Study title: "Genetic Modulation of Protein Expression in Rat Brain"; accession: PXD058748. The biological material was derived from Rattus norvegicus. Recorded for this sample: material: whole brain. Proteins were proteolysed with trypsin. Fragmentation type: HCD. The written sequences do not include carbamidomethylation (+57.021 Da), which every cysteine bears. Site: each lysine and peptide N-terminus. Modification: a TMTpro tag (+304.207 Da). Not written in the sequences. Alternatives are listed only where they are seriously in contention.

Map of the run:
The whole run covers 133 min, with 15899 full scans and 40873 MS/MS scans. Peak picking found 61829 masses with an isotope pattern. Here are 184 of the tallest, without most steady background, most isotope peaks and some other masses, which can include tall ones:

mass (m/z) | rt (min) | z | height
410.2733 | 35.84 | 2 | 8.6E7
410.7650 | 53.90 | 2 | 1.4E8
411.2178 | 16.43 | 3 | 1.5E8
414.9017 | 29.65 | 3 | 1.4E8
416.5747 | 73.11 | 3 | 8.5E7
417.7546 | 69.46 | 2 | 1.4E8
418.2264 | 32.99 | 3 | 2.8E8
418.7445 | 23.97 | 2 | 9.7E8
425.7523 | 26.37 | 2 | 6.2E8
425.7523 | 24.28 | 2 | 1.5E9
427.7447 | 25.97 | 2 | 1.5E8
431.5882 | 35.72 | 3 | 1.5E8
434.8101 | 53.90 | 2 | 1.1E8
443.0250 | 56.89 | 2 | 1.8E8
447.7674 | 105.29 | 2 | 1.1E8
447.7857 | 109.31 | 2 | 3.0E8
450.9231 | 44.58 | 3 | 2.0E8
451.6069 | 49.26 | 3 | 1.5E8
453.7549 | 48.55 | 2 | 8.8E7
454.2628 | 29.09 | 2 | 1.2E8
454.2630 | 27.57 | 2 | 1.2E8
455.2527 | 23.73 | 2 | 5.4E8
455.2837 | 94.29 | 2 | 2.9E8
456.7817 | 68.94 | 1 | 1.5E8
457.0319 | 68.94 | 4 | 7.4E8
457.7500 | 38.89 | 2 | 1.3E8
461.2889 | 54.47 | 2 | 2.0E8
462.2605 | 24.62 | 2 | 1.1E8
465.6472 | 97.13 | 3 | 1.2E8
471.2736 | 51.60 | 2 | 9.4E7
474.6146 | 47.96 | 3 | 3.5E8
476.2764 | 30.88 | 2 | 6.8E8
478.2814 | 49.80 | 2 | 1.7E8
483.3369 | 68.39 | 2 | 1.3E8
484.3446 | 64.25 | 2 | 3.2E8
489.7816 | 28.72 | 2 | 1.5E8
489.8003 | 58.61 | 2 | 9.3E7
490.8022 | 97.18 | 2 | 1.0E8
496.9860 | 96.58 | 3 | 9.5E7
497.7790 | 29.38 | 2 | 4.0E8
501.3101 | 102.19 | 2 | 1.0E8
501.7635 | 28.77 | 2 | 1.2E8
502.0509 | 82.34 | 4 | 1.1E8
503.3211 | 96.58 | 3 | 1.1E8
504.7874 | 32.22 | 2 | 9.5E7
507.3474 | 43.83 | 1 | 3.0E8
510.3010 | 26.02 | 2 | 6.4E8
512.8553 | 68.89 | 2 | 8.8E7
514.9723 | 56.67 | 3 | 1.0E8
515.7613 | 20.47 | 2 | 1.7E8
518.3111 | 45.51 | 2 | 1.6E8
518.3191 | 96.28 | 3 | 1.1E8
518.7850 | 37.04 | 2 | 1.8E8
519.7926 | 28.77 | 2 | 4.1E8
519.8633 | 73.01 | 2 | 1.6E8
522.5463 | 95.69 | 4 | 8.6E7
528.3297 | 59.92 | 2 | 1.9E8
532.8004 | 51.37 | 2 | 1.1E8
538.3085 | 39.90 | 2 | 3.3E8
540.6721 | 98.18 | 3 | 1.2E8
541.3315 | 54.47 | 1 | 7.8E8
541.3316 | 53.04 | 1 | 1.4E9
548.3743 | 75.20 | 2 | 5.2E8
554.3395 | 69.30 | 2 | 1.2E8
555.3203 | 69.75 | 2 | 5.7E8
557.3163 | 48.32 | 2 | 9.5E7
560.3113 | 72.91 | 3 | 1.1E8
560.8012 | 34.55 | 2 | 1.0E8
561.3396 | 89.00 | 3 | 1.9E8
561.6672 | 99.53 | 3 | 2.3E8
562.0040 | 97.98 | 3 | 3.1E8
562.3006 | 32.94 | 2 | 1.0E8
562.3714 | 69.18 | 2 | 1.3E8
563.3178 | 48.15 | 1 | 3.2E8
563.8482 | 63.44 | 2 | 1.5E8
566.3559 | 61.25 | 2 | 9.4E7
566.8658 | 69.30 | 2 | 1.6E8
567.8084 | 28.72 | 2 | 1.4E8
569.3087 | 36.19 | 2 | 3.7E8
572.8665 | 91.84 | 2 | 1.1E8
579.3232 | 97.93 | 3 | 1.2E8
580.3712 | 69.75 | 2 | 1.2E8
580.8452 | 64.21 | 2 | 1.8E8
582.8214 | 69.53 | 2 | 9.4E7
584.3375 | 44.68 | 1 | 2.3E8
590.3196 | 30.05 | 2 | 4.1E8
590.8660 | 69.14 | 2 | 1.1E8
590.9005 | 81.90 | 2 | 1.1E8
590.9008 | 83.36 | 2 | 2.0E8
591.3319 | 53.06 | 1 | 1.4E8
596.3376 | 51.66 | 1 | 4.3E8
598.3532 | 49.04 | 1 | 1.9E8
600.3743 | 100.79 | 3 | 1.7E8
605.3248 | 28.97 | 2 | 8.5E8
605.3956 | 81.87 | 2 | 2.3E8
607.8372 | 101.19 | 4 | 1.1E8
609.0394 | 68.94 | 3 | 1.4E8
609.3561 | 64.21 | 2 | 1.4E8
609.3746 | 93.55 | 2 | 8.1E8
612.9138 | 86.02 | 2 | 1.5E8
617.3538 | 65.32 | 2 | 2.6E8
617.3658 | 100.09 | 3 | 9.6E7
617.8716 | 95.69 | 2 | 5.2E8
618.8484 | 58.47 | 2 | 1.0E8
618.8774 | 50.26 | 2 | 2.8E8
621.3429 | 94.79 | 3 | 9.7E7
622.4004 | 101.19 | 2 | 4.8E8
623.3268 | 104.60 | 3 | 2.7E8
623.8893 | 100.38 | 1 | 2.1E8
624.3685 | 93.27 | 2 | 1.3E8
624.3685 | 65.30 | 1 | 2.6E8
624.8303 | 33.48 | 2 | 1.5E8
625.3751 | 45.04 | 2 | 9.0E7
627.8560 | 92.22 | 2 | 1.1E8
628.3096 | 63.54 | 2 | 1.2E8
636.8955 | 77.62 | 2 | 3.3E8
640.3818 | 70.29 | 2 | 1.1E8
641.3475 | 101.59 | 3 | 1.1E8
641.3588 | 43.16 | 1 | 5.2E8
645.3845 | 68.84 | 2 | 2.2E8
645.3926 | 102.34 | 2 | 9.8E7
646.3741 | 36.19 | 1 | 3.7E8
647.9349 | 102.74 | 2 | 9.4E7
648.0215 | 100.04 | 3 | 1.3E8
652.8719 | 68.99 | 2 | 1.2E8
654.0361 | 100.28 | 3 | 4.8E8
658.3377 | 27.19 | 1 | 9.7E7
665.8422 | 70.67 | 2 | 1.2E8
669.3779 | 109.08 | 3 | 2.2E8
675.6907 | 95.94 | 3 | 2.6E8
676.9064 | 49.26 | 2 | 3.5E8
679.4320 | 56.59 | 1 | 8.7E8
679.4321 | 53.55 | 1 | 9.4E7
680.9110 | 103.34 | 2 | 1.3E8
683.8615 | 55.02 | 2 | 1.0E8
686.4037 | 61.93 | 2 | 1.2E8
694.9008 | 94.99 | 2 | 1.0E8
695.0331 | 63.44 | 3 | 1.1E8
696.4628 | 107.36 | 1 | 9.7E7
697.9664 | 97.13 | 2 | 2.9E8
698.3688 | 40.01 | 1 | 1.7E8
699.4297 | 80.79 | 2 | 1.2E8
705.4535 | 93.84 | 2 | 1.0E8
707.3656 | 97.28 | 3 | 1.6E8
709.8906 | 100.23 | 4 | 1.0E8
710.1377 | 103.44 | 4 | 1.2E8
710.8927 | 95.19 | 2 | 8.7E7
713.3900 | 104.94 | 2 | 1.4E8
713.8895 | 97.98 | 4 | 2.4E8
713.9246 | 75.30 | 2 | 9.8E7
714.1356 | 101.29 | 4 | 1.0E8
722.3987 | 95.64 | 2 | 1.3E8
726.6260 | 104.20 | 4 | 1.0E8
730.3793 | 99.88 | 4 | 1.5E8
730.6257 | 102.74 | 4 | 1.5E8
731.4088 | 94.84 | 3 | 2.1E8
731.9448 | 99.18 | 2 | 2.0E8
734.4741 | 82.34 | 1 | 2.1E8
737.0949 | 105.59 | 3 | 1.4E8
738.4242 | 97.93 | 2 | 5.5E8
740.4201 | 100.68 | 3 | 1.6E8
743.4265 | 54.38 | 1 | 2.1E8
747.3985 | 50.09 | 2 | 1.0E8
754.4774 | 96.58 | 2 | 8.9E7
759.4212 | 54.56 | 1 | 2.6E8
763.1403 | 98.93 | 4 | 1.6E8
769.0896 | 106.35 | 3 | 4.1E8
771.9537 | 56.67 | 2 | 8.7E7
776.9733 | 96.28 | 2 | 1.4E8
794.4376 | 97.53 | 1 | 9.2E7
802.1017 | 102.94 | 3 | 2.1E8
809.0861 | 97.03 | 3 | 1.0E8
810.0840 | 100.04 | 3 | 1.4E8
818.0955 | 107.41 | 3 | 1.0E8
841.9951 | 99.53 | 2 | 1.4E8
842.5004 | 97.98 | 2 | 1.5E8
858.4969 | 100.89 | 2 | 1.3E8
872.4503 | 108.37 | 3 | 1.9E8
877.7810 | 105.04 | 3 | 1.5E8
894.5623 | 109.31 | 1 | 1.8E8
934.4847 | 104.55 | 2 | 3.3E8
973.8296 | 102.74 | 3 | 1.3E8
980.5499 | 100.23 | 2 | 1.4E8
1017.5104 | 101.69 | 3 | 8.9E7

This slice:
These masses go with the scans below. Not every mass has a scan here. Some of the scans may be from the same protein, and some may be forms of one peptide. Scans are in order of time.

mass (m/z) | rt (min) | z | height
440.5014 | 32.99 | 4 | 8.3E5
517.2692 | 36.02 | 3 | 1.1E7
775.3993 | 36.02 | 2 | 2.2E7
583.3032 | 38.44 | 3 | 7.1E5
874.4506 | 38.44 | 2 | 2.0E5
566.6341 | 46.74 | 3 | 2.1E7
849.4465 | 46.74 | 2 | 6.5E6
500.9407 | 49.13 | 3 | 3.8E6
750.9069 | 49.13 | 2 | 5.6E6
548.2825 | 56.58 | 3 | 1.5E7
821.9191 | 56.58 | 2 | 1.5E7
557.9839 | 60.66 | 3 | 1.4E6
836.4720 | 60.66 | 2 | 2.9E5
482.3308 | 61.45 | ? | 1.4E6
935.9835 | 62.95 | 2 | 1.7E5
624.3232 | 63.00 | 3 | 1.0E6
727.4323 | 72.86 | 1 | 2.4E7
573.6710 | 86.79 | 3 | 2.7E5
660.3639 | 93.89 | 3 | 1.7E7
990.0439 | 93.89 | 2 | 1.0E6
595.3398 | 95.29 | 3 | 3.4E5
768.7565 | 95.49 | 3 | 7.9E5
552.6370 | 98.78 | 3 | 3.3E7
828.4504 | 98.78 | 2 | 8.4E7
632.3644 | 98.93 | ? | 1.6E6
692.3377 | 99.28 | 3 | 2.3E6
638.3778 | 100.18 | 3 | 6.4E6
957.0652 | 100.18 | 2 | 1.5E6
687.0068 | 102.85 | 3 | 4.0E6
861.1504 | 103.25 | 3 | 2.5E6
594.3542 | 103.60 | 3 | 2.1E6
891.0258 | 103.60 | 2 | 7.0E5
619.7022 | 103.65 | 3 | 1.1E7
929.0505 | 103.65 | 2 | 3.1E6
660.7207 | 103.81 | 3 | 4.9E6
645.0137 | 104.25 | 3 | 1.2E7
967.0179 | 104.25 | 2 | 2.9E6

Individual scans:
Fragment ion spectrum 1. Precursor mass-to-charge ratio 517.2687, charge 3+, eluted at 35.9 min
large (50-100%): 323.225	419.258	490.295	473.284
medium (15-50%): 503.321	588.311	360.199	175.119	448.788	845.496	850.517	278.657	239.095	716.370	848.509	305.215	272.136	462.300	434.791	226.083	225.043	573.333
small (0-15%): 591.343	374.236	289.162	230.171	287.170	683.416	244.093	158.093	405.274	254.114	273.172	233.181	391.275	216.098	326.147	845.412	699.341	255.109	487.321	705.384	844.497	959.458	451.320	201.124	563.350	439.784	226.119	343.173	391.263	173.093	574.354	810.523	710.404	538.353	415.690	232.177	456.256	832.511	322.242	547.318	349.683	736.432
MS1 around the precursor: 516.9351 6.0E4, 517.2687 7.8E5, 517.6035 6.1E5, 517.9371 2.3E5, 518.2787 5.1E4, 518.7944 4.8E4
Candidates, best first:
#1 NATNEQDLANR - 99%
Source protein: Catenin alpha-2 (Ctnna2, A0ABK0LFY4)
Fragment assignments: b1 419.26 | b2 490.30 | y4 473.28 | y5 588.31 | y3 360.20 | y1 175.12 | y6 716.37 | cleaved tag 305.22 | y2-17 272.14 | a2 462.30 | internal-NE-18 226.08 | b3-18 573.33 | b3 591.34 | y2 289.16 | internal-NE 244.09 | y1-17 158.09 | internal-TN 216.10 | y7 845.41 | y6-17 699.34 | b4 705.38 | y8 959.46 | a3 563.35 | y3-17 343.17 | a1 391.26 | internal-AT 173.09 | y4-17 456.26 | y6-18(2+) 349.68

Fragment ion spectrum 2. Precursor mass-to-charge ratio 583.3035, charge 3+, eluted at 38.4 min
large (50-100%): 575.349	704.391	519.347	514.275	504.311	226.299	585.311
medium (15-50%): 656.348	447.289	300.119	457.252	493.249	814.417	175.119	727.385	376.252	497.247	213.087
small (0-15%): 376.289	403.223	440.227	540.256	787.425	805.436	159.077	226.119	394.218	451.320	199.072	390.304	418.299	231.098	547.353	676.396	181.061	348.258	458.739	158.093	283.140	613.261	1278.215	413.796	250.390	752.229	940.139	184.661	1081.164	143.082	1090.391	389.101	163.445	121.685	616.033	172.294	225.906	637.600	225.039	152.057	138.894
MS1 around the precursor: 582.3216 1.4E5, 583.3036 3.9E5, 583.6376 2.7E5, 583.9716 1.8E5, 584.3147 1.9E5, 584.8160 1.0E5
Candidates, best first:
#1 AAGAETESAAAGPQGR - 99%
Source protein: Sedoheptulokinase (Shpk, A6HGI8)
Fragment assignments: b4 575.35 | b5 704.39 | y5 514.28 | b3 504.31 | y6 585.31 | y7 656.35 | b2 447.29 | y4 457.25 | y9 814.42 | y1 175.12 | y8 727.39 | b1 376.25 | y5-17 497.25 | internal-ET-18 213.09 | y4-17 440.23 | b6-18 787.43 | b6 805.44 | internal-SA 159.08 | internal-PQ 226.12 | internal-ET 231.10 | a4 547.35 | a5 676.40 | a1 348.26 | y1-17 158.09 | internal-GPQ 283.14 | internal-AA 143.08

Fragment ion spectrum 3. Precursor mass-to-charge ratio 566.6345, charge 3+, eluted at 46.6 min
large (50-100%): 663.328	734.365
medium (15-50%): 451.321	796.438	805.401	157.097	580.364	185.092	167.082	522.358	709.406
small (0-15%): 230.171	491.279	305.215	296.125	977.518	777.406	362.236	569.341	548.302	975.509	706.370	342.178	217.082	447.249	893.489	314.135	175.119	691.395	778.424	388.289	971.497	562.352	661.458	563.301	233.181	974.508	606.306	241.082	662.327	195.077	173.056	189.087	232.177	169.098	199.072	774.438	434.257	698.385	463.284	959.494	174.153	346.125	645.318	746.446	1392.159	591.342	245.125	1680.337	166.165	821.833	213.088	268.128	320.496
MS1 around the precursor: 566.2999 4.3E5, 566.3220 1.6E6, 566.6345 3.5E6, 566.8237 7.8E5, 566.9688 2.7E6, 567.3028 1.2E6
Candidates, best first:
#1 GEGDAAPSEEK - 99%
Source protein: Neuromodulin (Gap43, P07936)
Fragment assignments: b4 663.33 | b5 734.37 | y1 451.32 | y4 796.44 | b6 805.40 | internal-PS-28 157.10 | y2 580.36 | internal-PS 185.09 | internal-PS-18 167.08 | y3 709.41 | b2 491.28 | cleaved tag 305.22 | internal-PSE-18 296.13 | a6 777.41 | b1 362.24 | b3 548.30 | a5 706.37 | internal-SE 217.08 | y5(2+) 447.25 | y5 893.49 | internal-PSE 314.14 | y3-18 691.40 | y4-18 778.42 | y2-18 562.35 | internal-GD 173.06 | internal-SE-28 189.09 | internal-AP 169.10 | internal-SE-18 199.07 | a2 463.28 | internal-SEE 346.13 | b4-18 645.32

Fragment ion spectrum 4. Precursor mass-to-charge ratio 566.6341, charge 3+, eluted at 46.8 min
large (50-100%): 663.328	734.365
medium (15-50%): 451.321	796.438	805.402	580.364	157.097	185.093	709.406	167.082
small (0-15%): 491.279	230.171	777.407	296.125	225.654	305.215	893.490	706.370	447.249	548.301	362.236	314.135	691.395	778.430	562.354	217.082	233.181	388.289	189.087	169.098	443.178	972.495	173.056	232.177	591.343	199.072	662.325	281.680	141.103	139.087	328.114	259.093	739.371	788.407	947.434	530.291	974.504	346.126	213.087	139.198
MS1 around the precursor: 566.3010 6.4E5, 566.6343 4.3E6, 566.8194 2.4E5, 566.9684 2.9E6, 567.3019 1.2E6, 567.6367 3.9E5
Same precursor as scan 3 and at about the same time. The peaks in common include scan 3's b5, b6, y1, y2, y3, y4, y5 and y5(2+).
Candidates, best first:
#1 GEGDAAPSEEK - 99%
Source protein: Neuromodulin (Gap43, P07936)
Fragment assignments: b4 663.33 | b5 734.37 | y1 451.32 | y4 796.44 | b6 805.40 | y2 580.36 | internal-PS-28 157.10 | internal-PS 185.09 | y3 709.41 | internal-PS-18 167.08 | b2 491.28 | a6 777.41 | internal-PSE-18 296.13 | cleaved tag 305.22 | y5 893.49 | a5 706.37 | y5(2+) 447.25 | b3 548.30 | b1 362.24 | internal-PSE 314.14 | y3-18 691.40 | y4-18 778.43 | y2-18 562.35 | internal-SE 217.08 | internal-SE-28 189.09 | internal-AP 169.10 | internal-PSEE 443.18 | internal-GD 173.06 | internal-SE-18 199.07 | y2-18(2+) 281.68 | internal-AP-28 141.10 | internal-SEE-18 328.11 | internal-EE 259.09 | b3-18 530.29 | internal-SEE 346.13

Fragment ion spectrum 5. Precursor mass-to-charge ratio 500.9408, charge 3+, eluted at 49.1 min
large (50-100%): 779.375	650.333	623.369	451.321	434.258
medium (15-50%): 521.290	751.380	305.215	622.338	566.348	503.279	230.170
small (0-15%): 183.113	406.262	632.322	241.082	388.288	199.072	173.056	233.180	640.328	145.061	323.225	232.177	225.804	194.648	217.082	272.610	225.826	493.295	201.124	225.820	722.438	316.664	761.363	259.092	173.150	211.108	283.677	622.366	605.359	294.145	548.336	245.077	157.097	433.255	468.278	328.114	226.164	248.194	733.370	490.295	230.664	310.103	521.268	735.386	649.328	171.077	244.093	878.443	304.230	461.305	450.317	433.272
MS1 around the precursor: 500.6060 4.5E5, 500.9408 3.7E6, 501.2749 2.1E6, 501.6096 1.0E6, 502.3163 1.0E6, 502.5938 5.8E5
Candidates, best first:
#1 ESEEVGDK - 99%
Source protein: Microtubule-associated protein 2 (Map2, P15146)
Fragment assignments: b4 779.38 | b3 650.33 | y3 623.37 | y1 451.32 | b1 434.26 | b2 521.29 | a4 751.38 | cleaved tag 305.22 | a3 622.34 | y2 566.35 | b2-18 503.28 | a1 406.26 | b3-18 632.32 | internal-EE-18 241.08 | internal-SE-18 199.07 | internal-GD 173.06 | internal-GD-28 145.06 | internal-SE 217.08 | a2 493.30 | y4 722.44 | b4-18 761.36 | internal-EE 259.09 | y2(2+) 283.68 | y3-18 605.36 | y2-18 548.34 | internal-VG 157.10 | y1(2+) 226.16 | b5 878.44

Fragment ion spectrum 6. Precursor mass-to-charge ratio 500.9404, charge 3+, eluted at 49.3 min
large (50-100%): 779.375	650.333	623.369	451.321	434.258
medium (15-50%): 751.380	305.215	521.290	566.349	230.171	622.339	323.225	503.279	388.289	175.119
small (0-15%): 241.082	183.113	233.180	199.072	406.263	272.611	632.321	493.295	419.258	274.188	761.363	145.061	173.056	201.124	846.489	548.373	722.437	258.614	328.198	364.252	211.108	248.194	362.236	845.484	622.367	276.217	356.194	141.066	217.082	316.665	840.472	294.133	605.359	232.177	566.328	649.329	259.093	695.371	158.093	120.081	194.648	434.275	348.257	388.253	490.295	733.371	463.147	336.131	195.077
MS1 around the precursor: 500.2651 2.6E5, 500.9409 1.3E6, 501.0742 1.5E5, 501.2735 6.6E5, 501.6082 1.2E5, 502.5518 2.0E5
Same precursor as scan 5 and at about the same time. Shared peaks include that scan's b1, b2, b3, b4, y1, y2, y3 and y4.
Candidates, best first:
#1 ESEEVGDK - 99%
Source protein: Microtubule-associated protein 2 (Map2, P15146)
Fragment assignments: b4 779.38 | b3 650.33 | y3 623.37 | y1 451.32 | b1 434.26 | a4 751.38 | cleaved tag 305.22 | b2 521.29 | y2 566.35 | a3 622.34 | b2-18 503.28 | internal-EE-18 241.08 | internal-SE-18 199.07 | a1 406.26 | b3-18 632.32 | a2 493.30 | b4-18 761.36 | internal-GD-28 145.06 | internal-GD 173.06 | y4 722.44 | internal-SE 217.08 | y3-18 605.36 | internal-EE 259.09

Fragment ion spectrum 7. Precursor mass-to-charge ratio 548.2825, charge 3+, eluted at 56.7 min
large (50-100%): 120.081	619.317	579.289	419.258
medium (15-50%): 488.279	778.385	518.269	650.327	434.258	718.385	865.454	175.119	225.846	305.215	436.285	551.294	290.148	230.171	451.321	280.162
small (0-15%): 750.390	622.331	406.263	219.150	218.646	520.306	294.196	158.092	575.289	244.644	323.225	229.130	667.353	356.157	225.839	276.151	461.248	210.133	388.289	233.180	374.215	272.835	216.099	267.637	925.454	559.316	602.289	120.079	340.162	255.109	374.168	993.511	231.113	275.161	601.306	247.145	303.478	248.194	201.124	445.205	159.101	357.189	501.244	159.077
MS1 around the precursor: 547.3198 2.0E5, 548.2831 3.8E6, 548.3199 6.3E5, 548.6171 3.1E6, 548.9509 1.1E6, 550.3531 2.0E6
Candidates, best first:
#1 NCAQFVTGSQAR - 99%
Source protein: ATP synthase peripheral stalk subunit d, mitochondrial (Atp5pd, P31399)
Fragment assignments: imm(F) 120.08 | y6 619.32 | b2 579.29 | b1 419.26 | b4 778.39 | y5 518.27 | b3 650.33 | y7 718.39 | y8 865.45 | y1 175.12 | cleaved tag 305.22 | a2 551.29 | a4 750.39 | a3 622.33 | internal-FV-28 219.15 | y1-17 158.09 | y2-17 229.13 | y4 461.25 | y3 374.22 | internal-SQ 216.10 | b5 925.45 | y6-17 602.29 | internal-TGSQ 374.17 | y9 993.51 | y6-18 601.31 | internal-FV 247.15 | internal-VT 201.12 | y3-17 357.19 | y5-17 501.24 | internal-TG 159.08

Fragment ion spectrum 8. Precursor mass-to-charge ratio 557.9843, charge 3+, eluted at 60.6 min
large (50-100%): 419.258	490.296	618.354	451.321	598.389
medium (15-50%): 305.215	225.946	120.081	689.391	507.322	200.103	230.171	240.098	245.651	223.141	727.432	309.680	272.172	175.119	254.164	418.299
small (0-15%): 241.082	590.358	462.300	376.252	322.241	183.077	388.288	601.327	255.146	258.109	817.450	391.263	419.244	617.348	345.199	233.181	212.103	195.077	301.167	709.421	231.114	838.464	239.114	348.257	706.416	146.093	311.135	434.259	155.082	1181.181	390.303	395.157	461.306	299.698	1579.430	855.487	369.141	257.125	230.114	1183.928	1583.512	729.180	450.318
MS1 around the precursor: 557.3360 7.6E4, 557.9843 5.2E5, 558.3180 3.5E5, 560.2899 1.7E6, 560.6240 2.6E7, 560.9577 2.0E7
Candidates, best first:
#1 NAQAQQEFK - 99%
Source protein: DnaJ homolog subfamily C member 7 (Dnajc7, A0A0G2K435)
Fragment assignments: b1 419.26 | b2 490.30 | b3 618.35 | y1 451.32 | y2 598.39 | cleaved tag 305.22 | imm(F) 120.08 | b4 689.39 | internal-AQ 200.10 | internal-QE-18 240.10 | y3 727.43 | a3 590.36 | a2 462.30 | b3-17 601.33 | internal-QE 258.11 | b5 817.45 | a1 391.26 | y4-18(2+) 419.24 | y3-18 709.42 | y4-17 838.46 | y2(2+) 299.70 | y4 855.49 | internal-QQ 257.13 | internal-QE-28 230.11

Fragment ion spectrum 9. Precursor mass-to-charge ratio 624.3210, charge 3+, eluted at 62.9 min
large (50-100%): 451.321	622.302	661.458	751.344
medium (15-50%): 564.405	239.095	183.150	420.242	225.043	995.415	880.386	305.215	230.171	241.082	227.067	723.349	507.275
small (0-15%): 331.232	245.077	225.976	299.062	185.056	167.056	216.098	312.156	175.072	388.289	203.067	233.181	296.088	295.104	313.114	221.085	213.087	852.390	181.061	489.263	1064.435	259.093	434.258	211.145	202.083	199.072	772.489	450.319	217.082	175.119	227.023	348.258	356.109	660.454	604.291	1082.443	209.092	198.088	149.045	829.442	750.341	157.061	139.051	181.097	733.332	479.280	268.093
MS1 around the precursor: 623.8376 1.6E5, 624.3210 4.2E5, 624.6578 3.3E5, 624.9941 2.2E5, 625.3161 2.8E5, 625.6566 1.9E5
Candidates, best first:
#1 DSDEEDSQPLK - 99%
Source protein: Dedicator of cytokinesis 9 (Dock9, F1LSM8)
Fragment assignments: y1 451.32 | b3 622.30 | y3 661.46 | b4 751.34 | y2 564.41 | internal-PL-28 183.15 | b1 420.24 | b6 995.42 | b5 880.39 | cleaved tag 305.22 | internal-EE-18 241.08 | internal-DE-18 227.07 | a4 723.35 | b2 507.28 | y3(2+) 331.23 | internal-DE 245.08 | internal-SD-18 185.06 | internal-SQ 216.10 | internal-SD-28 175.07 | internal-SD 203.07 | a5 852.39 | b2-18 489.26 | b7-18 1064.44 | internal-EE 259.09 | internal-PL 211.15 | y4-17 772.49 | internal-DE-28 217.08 | b3-18 604.29 | b7 1082.44 | internal-SQ-18 198.09 | b4-18 733.33 | a2 479.28

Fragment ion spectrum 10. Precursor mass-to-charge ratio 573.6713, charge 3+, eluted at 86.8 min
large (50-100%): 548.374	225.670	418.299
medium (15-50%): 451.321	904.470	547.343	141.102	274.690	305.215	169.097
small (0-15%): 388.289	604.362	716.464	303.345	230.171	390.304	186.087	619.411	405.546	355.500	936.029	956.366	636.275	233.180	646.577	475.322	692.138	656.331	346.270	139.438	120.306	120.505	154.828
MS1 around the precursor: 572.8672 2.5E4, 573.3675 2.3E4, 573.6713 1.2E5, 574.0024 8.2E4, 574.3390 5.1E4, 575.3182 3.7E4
Candidates, best first:
#1 LEGQGDVPAPK - 99%
Source protein: Protein SGT1 homolog (Sugt1, B0BN85)
Fragment assignments: y2 548.37 | b1 418.30 | y1 451.32 | b6 904.47 | b2 547.34 | internal-PA-28 141.10 | y2(2+) 274.69 | cleaved tag 305.22 | internal-PA 169.10 | b3 604.36 | y4 716.46 | a1 390.30 | internal-GQ 186.09 | y3 619.41

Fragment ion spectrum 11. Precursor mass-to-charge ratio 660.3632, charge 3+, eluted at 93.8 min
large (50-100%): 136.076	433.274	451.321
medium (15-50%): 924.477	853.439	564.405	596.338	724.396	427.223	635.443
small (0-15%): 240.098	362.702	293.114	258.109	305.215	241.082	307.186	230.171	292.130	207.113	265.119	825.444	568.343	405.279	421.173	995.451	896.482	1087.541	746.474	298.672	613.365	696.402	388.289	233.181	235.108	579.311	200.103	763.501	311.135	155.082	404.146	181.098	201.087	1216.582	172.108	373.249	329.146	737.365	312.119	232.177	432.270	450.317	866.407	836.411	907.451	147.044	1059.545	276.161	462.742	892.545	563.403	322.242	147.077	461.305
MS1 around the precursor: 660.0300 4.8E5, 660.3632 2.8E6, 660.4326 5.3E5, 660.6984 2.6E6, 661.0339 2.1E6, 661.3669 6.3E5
Candidates, best first:
#1 QYQEAYEQALK - 99%
Source protein: Annexin A3 (Anxa3, P14669)
Fragment assignments: imm(Y) 136.08 | b1 433.27 | y1 451.32 | b5 924.48 | b4 853.44 | y2 564.41 | b2 596.34 | b3 724.40 | y3 635.44 | internal-QE-18 240.10 | internal-YE 293.11 | internal-QE 258.11 | cleaved tag 305.22 | internal-YQ 292.13 | internal-AY-28 207.11 | internal-YE-28 265.12 | a4 825.44 | a2 568.34 | a1 405.28 | internal-YQE 421.17 | a5 896.48 | b6 1087.54 | y4-17 746.47 | a3 696.40 | internal-AY 235.11 | b2-17 579.31 | internal-QA 200.10 | y4 763.50 | internal-QEA-18 311.14 | internal-EA 201.09 | b7 1216.58 | internal-QA-28 172.11 | internal-QEA 329.15 | b4-17 836.41 | b5-17 907.45 | a6 1059.55 | y5 892.55

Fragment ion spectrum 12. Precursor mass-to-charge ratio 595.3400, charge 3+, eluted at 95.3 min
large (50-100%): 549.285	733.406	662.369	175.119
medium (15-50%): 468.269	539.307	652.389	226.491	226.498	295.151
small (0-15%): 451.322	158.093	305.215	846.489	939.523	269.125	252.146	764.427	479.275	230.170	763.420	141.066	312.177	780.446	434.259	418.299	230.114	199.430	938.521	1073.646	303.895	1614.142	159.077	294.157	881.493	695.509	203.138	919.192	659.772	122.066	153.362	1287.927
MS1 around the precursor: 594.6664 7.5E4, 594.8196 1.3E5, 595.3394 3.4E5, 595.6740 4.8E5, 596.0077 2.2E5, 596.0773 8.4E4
Candidates, best first:
#1 EDLALGTQLAGVHR - 99%
Source protein: Formin homology 2 domain containing 3 (Fhod3, F1LRX2)
Fragment assignments: b2 549.29 | b4 733.41 | b3 662.37 | y1 175.12 | y4 468.27 | y5 539.31 | y6 652.39 | y2-17 295.15 | y1-17 158.09 | cleaved tag 305.22 | b5 846.49 | y7-17 763.42 | internal-GT-18 141.07 | y2 312.18 | y7 780.45 | b1 434.26 | internal-TQ 230.11 | y9 938.52 | internal-GT 159.08 | internal-GVH 294.16 | y8 881.49

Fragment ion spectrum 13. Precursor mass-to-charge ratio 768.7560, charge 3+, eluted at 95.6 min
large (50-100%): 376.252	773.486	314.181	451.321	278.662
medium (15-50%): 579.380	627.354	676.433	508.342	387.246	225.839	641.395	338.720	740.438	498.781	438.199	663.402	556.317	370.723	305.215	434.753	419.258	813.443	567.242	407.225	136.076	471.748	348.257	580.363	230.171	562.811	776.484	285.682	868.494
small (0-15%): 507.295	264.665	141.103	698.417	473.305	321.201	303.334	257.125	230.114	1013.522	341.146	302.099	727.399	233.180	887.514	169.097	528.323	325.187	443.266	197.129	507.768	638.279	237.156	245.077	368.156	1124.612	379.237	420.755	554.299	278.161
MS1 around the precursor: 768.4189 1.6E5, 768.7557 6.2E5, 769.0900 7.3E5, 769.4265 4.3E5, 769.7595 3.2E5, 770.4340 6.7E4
Candidates, best first:
#1 APPAGDEALGGYGAPPAGK - 99%
Source protein: Cyclin-dependent kinase 5 regulatory subunit 2 (Cdk5r2, F1M491)
Fragment assignments: b1 376.25 | y5 773.49 | y1 451.32 | y3 579.38 | y4 676.43 | y2 508.34 | y5(2+) 387.25 | b4 641.40 | y4(2+) 338.72 | internal-PPAGD 438.20 | cleaved tag 305.22 | b6 813.44 | internal-PPAGDE 567.24 | imm(Y) 136.08 | a1 348.26 | b5 698.42 | b2 473.31 | b8 1013.52 | internal-PAGD 341.15 | internal-GDE 302.10

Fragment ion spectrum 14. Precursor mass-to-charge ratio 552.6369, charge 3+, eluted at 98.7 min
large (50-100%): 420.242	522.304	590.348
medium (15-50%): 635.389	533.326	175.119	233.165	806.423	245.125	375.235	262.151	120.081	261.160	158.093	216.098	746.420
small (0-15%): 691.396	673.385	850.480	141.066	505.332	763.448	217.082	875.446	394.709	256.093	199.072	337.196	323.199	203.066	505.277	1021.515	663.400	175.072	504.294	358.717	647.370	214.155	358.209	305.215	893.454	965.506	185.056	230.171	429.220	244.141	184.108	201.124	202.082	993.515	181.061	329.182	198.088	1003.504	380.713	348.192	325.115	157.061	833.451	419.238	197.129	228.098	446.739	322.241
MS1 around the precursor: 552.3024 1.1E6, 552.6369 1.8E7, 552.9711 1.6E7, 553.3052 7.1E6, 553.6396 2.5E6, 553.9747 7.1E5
Candidates, best first:
#1 DLGTDSQIFISR - 99%
Source protein: Rab GDP dissociation inhibitor beta (Gdi2, P50399)
Fragment assignments: b1 420.24 | y4 522.30 | b3 590.35 | y5 635.39 | b2 533.33 | y1 175.12 | internal-IF-28 233.17 | b5 806.42 | y2-17 245.13 | y3 375.24 | y2 262.15 | imm(F) 120.08 | internal-IF 261.16 | y1-17 158.09 | internal-SQ 216.10 | y6-17 746.42 | b4 691.40 | b4-18 673.39 | y7 850.48 | a2 505.33 | y6 763.45 | internal-TD 217.08 | b6-18 875.45 | internal-TD-18 199.07 | internal-DS 203.07 | y4-17 505.28 | b7 1021.52 | a4 663.40 | internal-DS-28 175.07 | y4-18 504.29 | y3-17 358.21 | cleaved tag 305.22 | b6 893.45 | y8 965.51 | internal-DS-18 185.06 | y2-18 244.14 | internal-IS 201.12 | a7 993.52 | internal-SQI 329.18 | internal-SQ-18 198.09 | b7-18 1003.50 | internal-FIS 348.19 | y7-17 833.45

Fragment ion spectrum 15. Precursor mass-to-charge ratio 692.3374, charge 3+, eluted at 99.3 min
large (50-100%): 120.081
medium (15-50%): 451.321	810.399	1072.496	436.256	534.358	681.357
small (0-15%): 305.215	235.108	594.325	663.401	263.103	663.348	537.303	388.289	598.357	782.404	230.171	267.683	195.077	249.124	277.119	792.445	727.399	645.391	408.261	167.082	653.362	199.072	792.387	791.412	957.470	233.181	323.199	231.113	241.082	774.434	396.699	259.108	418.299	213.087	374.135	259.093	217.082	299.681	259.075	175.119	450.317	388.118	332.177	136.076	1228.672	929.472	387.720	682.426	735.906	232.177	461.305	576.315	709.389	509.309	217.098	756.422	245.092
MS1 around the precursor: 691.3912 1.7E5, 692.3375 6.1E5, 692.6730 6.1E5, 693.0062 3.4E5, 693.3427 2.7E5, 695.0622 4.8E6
Candidates, best first:
#1 MTGSEFDFEEM[Oxidation]K - 99%
Source protein: Rab GDP dissociation inhibitor beta (Gdi2, P50399)
Fragment assignments: imm(F) 120.08 | y1 451.32 | b5 810.40 | b7 1072.50 | b1 436.26 | y2-64 534.36 | b4 681.36 | cleaved tag 305.22 | internal-FD-28 235.11 | b3 594.33 | y3-64 663.40 | internal-FD 263.10 | b4-18 663.35 | b2 537.30 | y2 598.36 | a5 782.40 | y2-64(2+) 267.68 | internal-EF-28 249.12 | internal-EF 277.12 | y4-64 792.45 | y3 727.40 | a1 408.26 | a4 653.36 | internal-SE-18 199.07 | b5-18 792.39 | b6 957.47 | internal-EE-18 241.08 | internal-EF-18 259.11 | internal-EE 259.09 | internal-SE 217.08 | y2(2+) 299.68 | a6 929.47 | b3-18 576.32 | y3-18 709.39 | a2 509.31

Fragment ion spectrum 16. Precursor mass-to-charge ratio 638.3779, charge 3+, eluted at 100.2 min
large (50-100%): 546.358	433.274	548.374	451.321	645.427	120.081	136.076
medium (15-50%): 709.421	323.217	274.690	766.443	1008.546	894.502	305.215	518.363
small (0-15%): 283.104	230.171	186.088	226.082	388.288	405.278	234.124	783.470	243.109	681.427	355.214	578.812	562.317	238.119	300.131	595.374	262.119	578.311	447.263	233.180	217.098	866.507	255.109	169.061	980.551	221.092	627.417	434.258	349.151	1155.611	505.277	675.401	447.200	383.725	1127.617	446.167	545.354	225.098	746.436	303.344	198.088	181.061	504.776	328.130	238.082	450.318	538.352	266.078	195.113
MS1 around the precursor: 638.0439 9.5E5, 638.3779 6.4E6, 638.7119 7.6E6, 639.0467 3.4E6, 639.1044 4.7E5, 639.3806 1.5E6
Candidates, best first:
#1 QIYGQNFIPPK - 99%
Source protein: Plasma membrane calcium-transporting ATPase 3 (Atp2b3, Q64568)
Fragment assignments: b2 546.36 | b1 433.27 | y2 548.37 | y1 451.32 | y3 645.43 | imm(F) 120.08 | imm(Y) 136.08 | b3 709.42 | y3(2+) 323.22 | y2(2+) 274.69 | b4 766.44 | b6 1008.55 | b5 894.50 | cleaved tag 305.22 | a2 518.36 | internal-GQ 186.09 | a1 405.28 | internal-NF-28 234.12 | internal-QN 243.11 | a3 681.43 | internal-GQN 300.13 | internal-NF 262.12 | a5 866.51 | a6 980.55 | internal-YG 221.09 | y3-18 627.42 | internal-YGQ 349.15 | b7 1155.61 | internal-GQNF 447.20 | a7 1127.62 | internal-PP 195.11

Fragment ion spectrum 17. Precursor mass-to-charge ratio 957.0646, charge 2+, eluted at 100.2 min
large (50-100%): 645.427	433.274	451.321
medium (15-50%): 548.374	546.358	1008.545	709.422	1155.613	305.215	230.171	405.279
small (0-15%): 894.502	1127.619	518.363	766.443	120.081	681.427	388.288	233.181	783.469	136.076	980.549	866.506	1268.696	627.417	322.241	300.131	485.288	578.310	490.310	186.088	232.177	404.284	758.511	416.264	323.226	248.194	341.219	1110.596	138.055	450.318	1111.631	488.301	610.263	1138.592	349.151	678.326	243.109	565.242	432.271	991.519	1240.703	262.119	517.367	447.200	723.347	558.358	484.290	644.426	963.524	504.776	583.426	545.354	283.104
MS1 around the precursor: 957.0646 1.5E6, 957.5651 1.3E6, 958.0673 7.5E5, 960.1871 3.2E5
Same neutral mass as scan 16, in a different charge state and at about the same time. Shared peaks include that scan's b3, b4, b5, b6, b7, y1, y2 and y3.
Candidates, best first:
#1 QIYGQNFIPPK - 99%
Source protein: Plasma membrane calcium-transporting ATPase 3 (Atp2b3, Q64568)
Fragment assignments: y3 645.43 | b1 433.27 | y1 451.32 | y2 548.37 | b2 546.36 | b6 1008.55 | b3 709.42 | b7 1155.61 | cleaved tag 305.22 | a1 405.28 | b5 894.50 | a7 1127.62 | a2 518.36 | b4 766.44 | imm(F) 120.08 | a3 681.43 | imm(Y) 136.08 | a6 980.55 | a5 866.51 | b8 1268.70 | y3-18 627.42 | internal-GQN 300.13 | internal-GQ 186.09 | y4 758.51 | b7-17 1138.59 | internal-YGQ 349.15 | internal-QN 243.11 | b6-17 991.52 | a8 1240.70 | internal-NF 262.12 | internal-GQNF 447.20

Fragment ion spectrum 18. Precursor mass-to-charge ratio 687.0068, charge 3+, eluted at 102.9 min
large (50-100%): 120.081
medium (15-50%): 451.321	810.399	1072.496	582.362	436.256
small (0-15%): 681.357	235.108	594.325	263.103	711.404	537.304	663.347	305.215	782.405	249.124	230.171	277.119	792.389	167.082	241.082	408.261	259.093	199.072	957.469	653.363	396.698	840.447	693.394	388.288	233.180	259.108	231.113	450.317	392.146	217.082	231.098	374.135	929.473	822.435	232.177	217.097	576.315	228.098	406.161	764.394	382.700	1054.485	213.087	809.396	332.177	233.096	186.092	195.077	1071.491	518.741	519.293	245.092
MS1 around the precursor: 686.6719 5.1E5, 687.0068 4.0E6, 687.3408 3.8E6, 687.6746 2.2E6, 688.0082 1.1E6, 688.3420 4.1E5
Relative to scan 15, the neutral mass is about 15.99 Da lighter. The peaks in common include scan 15's b1, b2, b3, b4, b5, b6, b7 and y1. Moved by the same mass: that scan's y2 to 582.36, y3 to 711.40.
Candidates, best first:
#1 MTGSEFDFEEMK - 99%
Source protein: Rab GDP dissociation inhibitor beta (Gdi2, P50399)
Fragment assignments: imm(F) 120.08 | y1 451.32 | b5 810.40 | b7 1072.50 | y2 582.36 | b1 436.26 | b4 681.36 | internal-FD-28 235.11 | b3 594.33 | internal-FD 263.10 | y3 711.40 | b2 537.30 | b4-18 663.35 | cleaved tag 305.22 | a5 782.41 | internal-EF-28 249.12 | internal-EF 277.12 | b5-18 792.39 | internal-EE-18 241.08 | a1 408.26 | internal-EE 259.09 | internal-SE-18 199.07 | b6 957.47 | a4 653.36 | y4 840.45 | y3-18 693.39 | internal-EF-18 259.11 | internal-EFD 392.15 | internal-SE 217.08 | internal-EE-28 231.10 | internal-EFD-18 374.14 | a6 929.47 | y4-18 822.44 | b3-18 576.32 | internal-FEE 406.16 | b7-18 1054.49 | b2-18 519.29

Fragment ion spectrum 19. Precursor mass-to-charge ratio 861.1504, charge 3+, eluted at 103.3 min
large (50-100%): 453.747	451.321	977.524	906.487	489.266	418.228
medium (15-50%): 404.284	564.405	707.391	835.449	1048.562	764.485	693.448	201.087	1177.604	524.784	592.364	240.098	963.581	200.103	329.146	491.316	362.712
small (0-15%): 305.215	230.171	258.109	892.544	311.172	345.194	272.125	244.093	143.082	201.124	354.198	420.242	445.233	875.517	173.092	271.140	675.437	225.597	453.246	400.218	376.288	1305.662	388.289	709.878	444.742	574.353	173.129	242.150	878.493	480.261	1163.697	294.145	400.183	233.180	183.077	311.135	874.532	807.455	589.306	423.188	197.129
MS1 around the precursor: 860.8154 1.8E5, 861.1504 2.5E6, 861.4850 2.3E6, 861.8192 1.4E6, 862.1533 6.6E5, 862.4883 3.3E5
Candidates, best first:
#1 VSTDQAAAEQLSLAQAELK - 99%
Source protein: peptidylprolyl isomerase (Fkbp15, A0A8I6A7U0)
Fragment assignments: y1 451.32 | b7 977.52 | b6 906.49 | b1 404.28 | y2 564.41 | b4 707.39 | b5 835.45 | b8 1048.56 | y4 764.49 | y3 693.45 | internal-AE 201.09 | b9 1177.60 | b3 592.36 | internal-EQ-18 240.10 | y6 963.58 | internal-QA 200.10 | internal-AEQ 329.15 | b2 491.32 | cleaved tag 305.22 | internal-EQ 258.11 | y5 892.54 | internal-AAE 272.13 | internal-DQ 244.09 | internal-AA 143.08 | internal-LS 201.12 | y5-17 875.52 | internal-AE-28 173.09 | internal-QAA 271.14 | y3-18 675.44 | internal-SLAQ 400.22 | a1 376.29 | b10 1305.66 | b3-18 574.35 | internal-LS-28 173.13 | internal-QL 242.15 | a6 878.49 | y8 1163.70 | internal-AAEQ 400.18 | internal-AE-18 183.08 | internal-AEQ-18 311.14 | y5-18 874.53 | a5 807.46

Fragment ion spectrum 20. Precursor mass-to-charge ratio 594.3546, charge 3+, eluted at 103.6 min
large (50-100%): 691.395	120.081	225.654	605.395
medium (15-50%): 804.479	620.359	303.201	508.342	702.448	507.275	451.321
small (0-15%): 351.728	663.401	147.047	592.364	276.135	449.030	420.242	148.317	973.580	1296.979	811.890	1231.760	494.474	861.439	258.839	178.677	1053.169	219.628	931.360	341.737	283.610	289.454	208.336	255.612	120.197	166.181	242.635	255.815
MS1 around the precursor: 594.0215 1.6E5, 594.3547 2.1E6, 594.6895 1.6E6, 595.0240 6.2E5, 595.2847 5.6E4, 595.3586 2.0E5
Candidates, best first:
#1 DSLAIFQPPGK - 99%
Source protein: CACN subunit beta associated regulatory protein (Cbarp, F1MAS1)
Fragment assignments: b4 691.40 | imm(F) 120.08 | y3 605.40 | b5 804.48 | b3 620.36 | y3(2+) 303.20 | y2 508.34 | y4 702.45 | b2 507.28 | y1 451.32 | y4(2+) 351.73 | a4 663.40 | a3 592.36 | internal-FQ 276.14 | b1 420.24

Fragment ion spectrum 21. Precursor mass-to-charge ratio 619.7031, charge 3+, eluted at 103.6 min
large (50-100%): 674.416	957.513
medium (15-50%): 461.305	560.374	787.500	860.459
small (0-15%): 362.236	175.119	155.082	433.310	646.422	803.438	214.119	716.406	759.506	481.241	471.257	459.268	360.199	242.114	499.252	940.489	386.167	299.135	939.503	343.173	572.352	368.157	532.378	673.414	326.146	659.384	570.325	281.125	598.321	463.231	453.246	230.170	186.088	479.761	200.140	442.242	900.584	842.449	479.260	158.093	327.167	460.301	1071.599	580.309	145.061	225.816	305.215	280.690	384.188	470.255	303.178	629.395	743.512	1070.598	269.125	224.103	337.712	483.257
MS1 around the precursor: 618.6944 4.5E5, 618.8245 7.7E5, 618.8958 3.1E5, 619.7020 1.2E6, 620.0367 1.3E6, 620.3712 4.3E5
Candidates, best first:
#1 GVVNILPGSGSLVGQR - 99%
Source protein: Cytosolic 10-formyltetrahydrofolate dehydrogenase (Aldh1l1, P28037)
Fragment assignments: b4 674.42 | y10 957.51 | b2 461.31 | b3 560.37 | b5 787.50 | y9 860.46 | b1 362.24 | y1 175.12 | internal-PG 155.08 | a2 433.31 | a4 646.42 | y8 803.44 | internal-VN 214.12 | y7 716.41 | a5 759.51 | y4 459.27 | y3 360.20 | internal-PGS 242.11 | internal-PGSGSL 499.25 | y10-17 940.49 | internal-PGSGS 386.17 | internal-PGSG 299.14 | y10-18 939.50 | y3-17 343.17 | y5 572.35 | a3 532.38 | y6 659.38 | internal-GQ 186.09 | y4-17 442.24 | b6 900.58 | y9-18 842.45 | y10(2+) 479.26 | y1-17 158.09 | y11 iso1 1071.60 | internal-GS 145.06 | cleaved tag 305.22 | y10-18(2+) 470.26 | y2 303.18 | y11 1070.60 | internal-PGS-18 224.10

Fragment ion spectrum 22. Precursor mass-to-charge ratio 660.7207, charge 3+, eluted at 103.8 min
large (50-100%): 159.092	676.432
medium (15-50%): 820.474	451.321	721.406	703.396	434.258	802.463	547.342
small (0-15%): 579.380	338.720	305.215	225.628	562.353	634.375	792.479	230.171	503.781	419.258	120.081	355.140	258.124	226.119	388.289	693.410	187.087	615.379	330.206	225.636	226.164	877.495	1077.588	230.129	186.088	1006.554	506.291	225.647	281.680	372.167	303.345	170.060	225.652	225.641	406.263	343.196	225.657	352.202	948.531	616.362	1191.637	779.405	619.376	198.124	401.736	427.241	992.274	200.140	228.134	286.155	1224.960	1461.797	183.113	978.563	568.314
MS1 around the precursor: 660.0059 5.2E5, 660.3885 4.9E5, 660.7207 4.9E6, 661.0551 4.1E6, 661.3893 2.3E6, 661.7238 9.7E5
Candidates, best first:
#1 EISSVWANLPQK - 99%
Source protein: Voltage-dependent N-type calcium channel subunit alpha-1B (Cacna1b, Q02294)
Fragment assignments: imm(W) 159.09 | y3 676.43 | b5 820.47 | y1 451.32 | b4 721.41 | b4-18 703.40 | b1 434.26 | b5-18 802.46 | b2 547.34 | y2 579.38 | y3(2+) 338.72 | cleaved tag 305.22 | y2-17 562.35 | b3 634.38 | a5 792.48 | internal-WA 258.12 | internal-PQ 226.12 | a4 693.41 | y3-17(2+) 330.21 | y1(2+) 226.16 | b7 1077.59 | internal-WA-28 230.13 | internal-AN 186.09 | b6 1006.55 | y2-17(2+) 281.68 | internal-WAN 372.17 | a1 406.26 | b3-18 616.36 | b8 1191.64 | internal-PQ-28 198.12 | internal-NL-28 200.14 | internal-NL 228.13 | internal-VW 286.16 | a6 978.56

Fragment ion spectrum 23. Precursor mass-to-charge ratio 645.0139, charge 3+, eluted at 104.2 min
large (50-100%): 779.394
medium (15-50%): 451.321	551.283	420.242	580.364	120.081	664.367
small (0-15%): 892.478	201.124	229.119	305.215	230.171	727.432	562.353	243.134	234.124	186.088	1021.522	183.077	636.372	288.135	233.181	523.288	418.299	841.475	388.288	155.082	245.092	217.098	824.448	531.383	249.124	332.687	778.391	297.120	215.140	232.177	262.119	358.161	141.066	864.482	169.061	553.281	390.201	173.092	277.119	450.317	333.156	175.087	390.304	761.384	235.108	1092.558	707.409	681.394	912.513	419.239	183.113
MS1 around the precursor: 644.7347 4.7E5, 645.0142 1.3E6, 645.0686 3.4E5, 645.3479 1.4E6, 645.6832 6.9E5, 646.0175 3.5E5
Candidates, best first:
#1 DMIDLEANFEK - 99%
Source protein: V-type proton ATPase 116 kDa subunit a 1 (Atp6v0a1, P25286)
Fragment assignments: b4 779.39 | y1 451.32 | b2 551.28 | b1 420.24 | y2 580.36 | imm(F) 120.08 | b3 664.37 | b5 892.48 | internal-ID-28 201.12 | internal-ID 229.12 | cleaved tag 305.22 | y3 727.43 | y2-18 562.35 | internal-LE 243.13 | internal-NF-28 234.12 | internal-AN 186.09 | b6 1021.52 | a3 636.37 | a2 523.29 | y4 841.48 | y4-17 824.45 | internal-FE-28 249.12 | internal-LE-28 215.14 | internal-NF 262.12 | internal-DLE 358.16 | a5 864.48 | internal-FE 277.12 | internal-ANF 333.16 | b4-18 761.38 | b7 1092.56 | y5 912.51

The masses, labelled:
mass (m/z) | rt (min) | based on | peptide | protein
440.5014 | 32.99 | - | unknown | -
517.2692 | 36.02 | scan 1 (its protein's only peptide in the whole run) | NATNEQDLANR | Ctnna2 (rests on one peptide)
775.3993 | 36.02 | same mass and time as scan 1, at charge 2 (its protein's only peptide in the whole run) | NATNEQDLANR | Ctnna2 (rests on one peptide)
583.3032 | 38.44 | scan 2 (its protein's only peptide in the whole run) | AAGAETESAAAGPQGR | Shpk (rests on one peptide)
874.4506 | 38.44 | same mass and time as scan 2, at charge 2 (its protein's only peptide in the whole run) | AAGAETESAAAGPQGR | Shpk (rests on one peptide)
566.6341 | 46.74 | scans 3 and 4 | GEGDAAPSEEK | Gap43
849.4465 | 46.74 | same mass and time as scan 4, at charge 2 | GEGDAAPSEEK | Gap43
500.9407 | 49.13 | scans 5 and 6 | ESEEVGDK | Map2
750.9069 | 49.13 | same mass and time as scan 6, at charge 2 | ESEEVGDK | Map2
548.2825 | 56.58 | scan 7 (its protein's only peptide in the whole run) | NCAQFVTGSQAR | Atp5pd (rests on one peptide)
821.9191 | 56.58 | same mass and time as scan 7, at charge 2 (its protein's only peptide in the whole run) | NCAQFVTGSQAR | Atp5pd (rests on one peptide)
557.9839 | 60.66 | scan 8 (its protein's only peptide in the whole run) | NAQAQQEFK | Dnajc7 (rests on one peptide)
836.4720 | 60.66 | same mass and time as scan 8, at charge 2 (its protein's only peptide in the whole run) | NAQAQQEFK | Dnajc7 (rests on one peptide)
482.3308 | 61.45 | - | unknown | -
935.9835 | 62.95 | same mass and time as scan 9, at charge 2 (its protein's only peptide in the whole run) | DSDEEDSQPLK | Dock9 (rests on one peptide)
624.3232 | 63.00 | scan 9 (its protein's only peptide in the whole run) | DSDEEDSQPLK | Dock9 (rests on one peptide)
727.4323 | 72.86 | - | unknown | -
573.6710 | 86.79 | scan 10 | LEGQGDVPAPK | Sugt1
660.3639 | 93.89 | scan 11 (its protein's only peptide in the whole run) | QYQEAYEQALK | Anxa3 (rests on one peptide)
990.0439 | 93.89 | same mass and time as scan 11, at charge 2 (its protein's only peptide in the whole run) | QYQEAYEQALK | Anxa3 (rests on one peptide)
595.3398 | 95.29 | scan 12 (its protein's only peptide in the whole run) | EDLALGTQLAGVHR | Fhod3 (rests on one peptide)
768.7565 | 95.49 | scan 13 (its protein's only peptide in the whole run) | APPAGDEALGGYGAPPAGK | Cdk5r2 (rests on one peptide)
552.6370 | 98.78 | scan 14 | DLGTDSQIFISR | Gdi2
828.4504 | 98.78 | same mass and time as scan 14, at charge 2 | DLGTDSQIFISR | Gdi2
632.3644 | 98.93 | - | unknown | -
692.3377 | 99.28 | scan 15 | MTGSEFDFEEM[Oxidation]K | Gdi2
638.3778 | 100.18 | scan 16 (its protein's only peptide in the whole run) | QIYGQNFIPPK | Atp2b3 (rests on one peptide)
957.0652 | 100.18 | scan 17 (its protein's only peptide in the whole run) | QIYGQNFIPPK | Atp2b3 (rests on one peptide)
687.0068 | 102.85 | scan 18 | MTGSEFDFEEMK | Gdi2
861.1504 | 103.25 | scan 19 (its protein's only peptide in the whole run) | VSTDQAAAEQLSLAQAELK | Fkbp15 (rests on one peptide)
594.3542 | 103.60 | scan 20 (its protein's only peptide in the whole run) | DSLAIFQPPGK | Cbarp (rests on one peptide)
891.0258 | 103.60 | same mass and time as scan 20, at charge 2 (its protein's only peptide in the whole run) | DSLAIFQPPGK | Cbarp (rests on one peptide)
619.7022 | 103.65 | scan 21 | GVVNILPGSGSLVGQR | Aldh1l1
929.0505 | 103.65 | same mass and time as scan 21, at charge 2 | GVVNILPGSGSLVGQR | Aldh1l1
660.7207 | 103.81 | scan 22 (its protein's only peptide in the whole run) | EISSVWANLPQK | Cacna1b (rests on one peptide)
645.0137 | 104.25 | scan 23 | DMIDLEANFEK | Atp6v0a1
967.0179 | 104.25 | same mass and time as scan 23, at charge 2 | DMIDLEANFEK | Atp6v0a1

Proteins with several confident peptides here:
- Scans 14, 15 and 18: 2 peptides of Rab GDP dissociation inhibitor beta (Gdi2, P50399). These scans cover residues 391-402 and 424-435 of its 445 residues.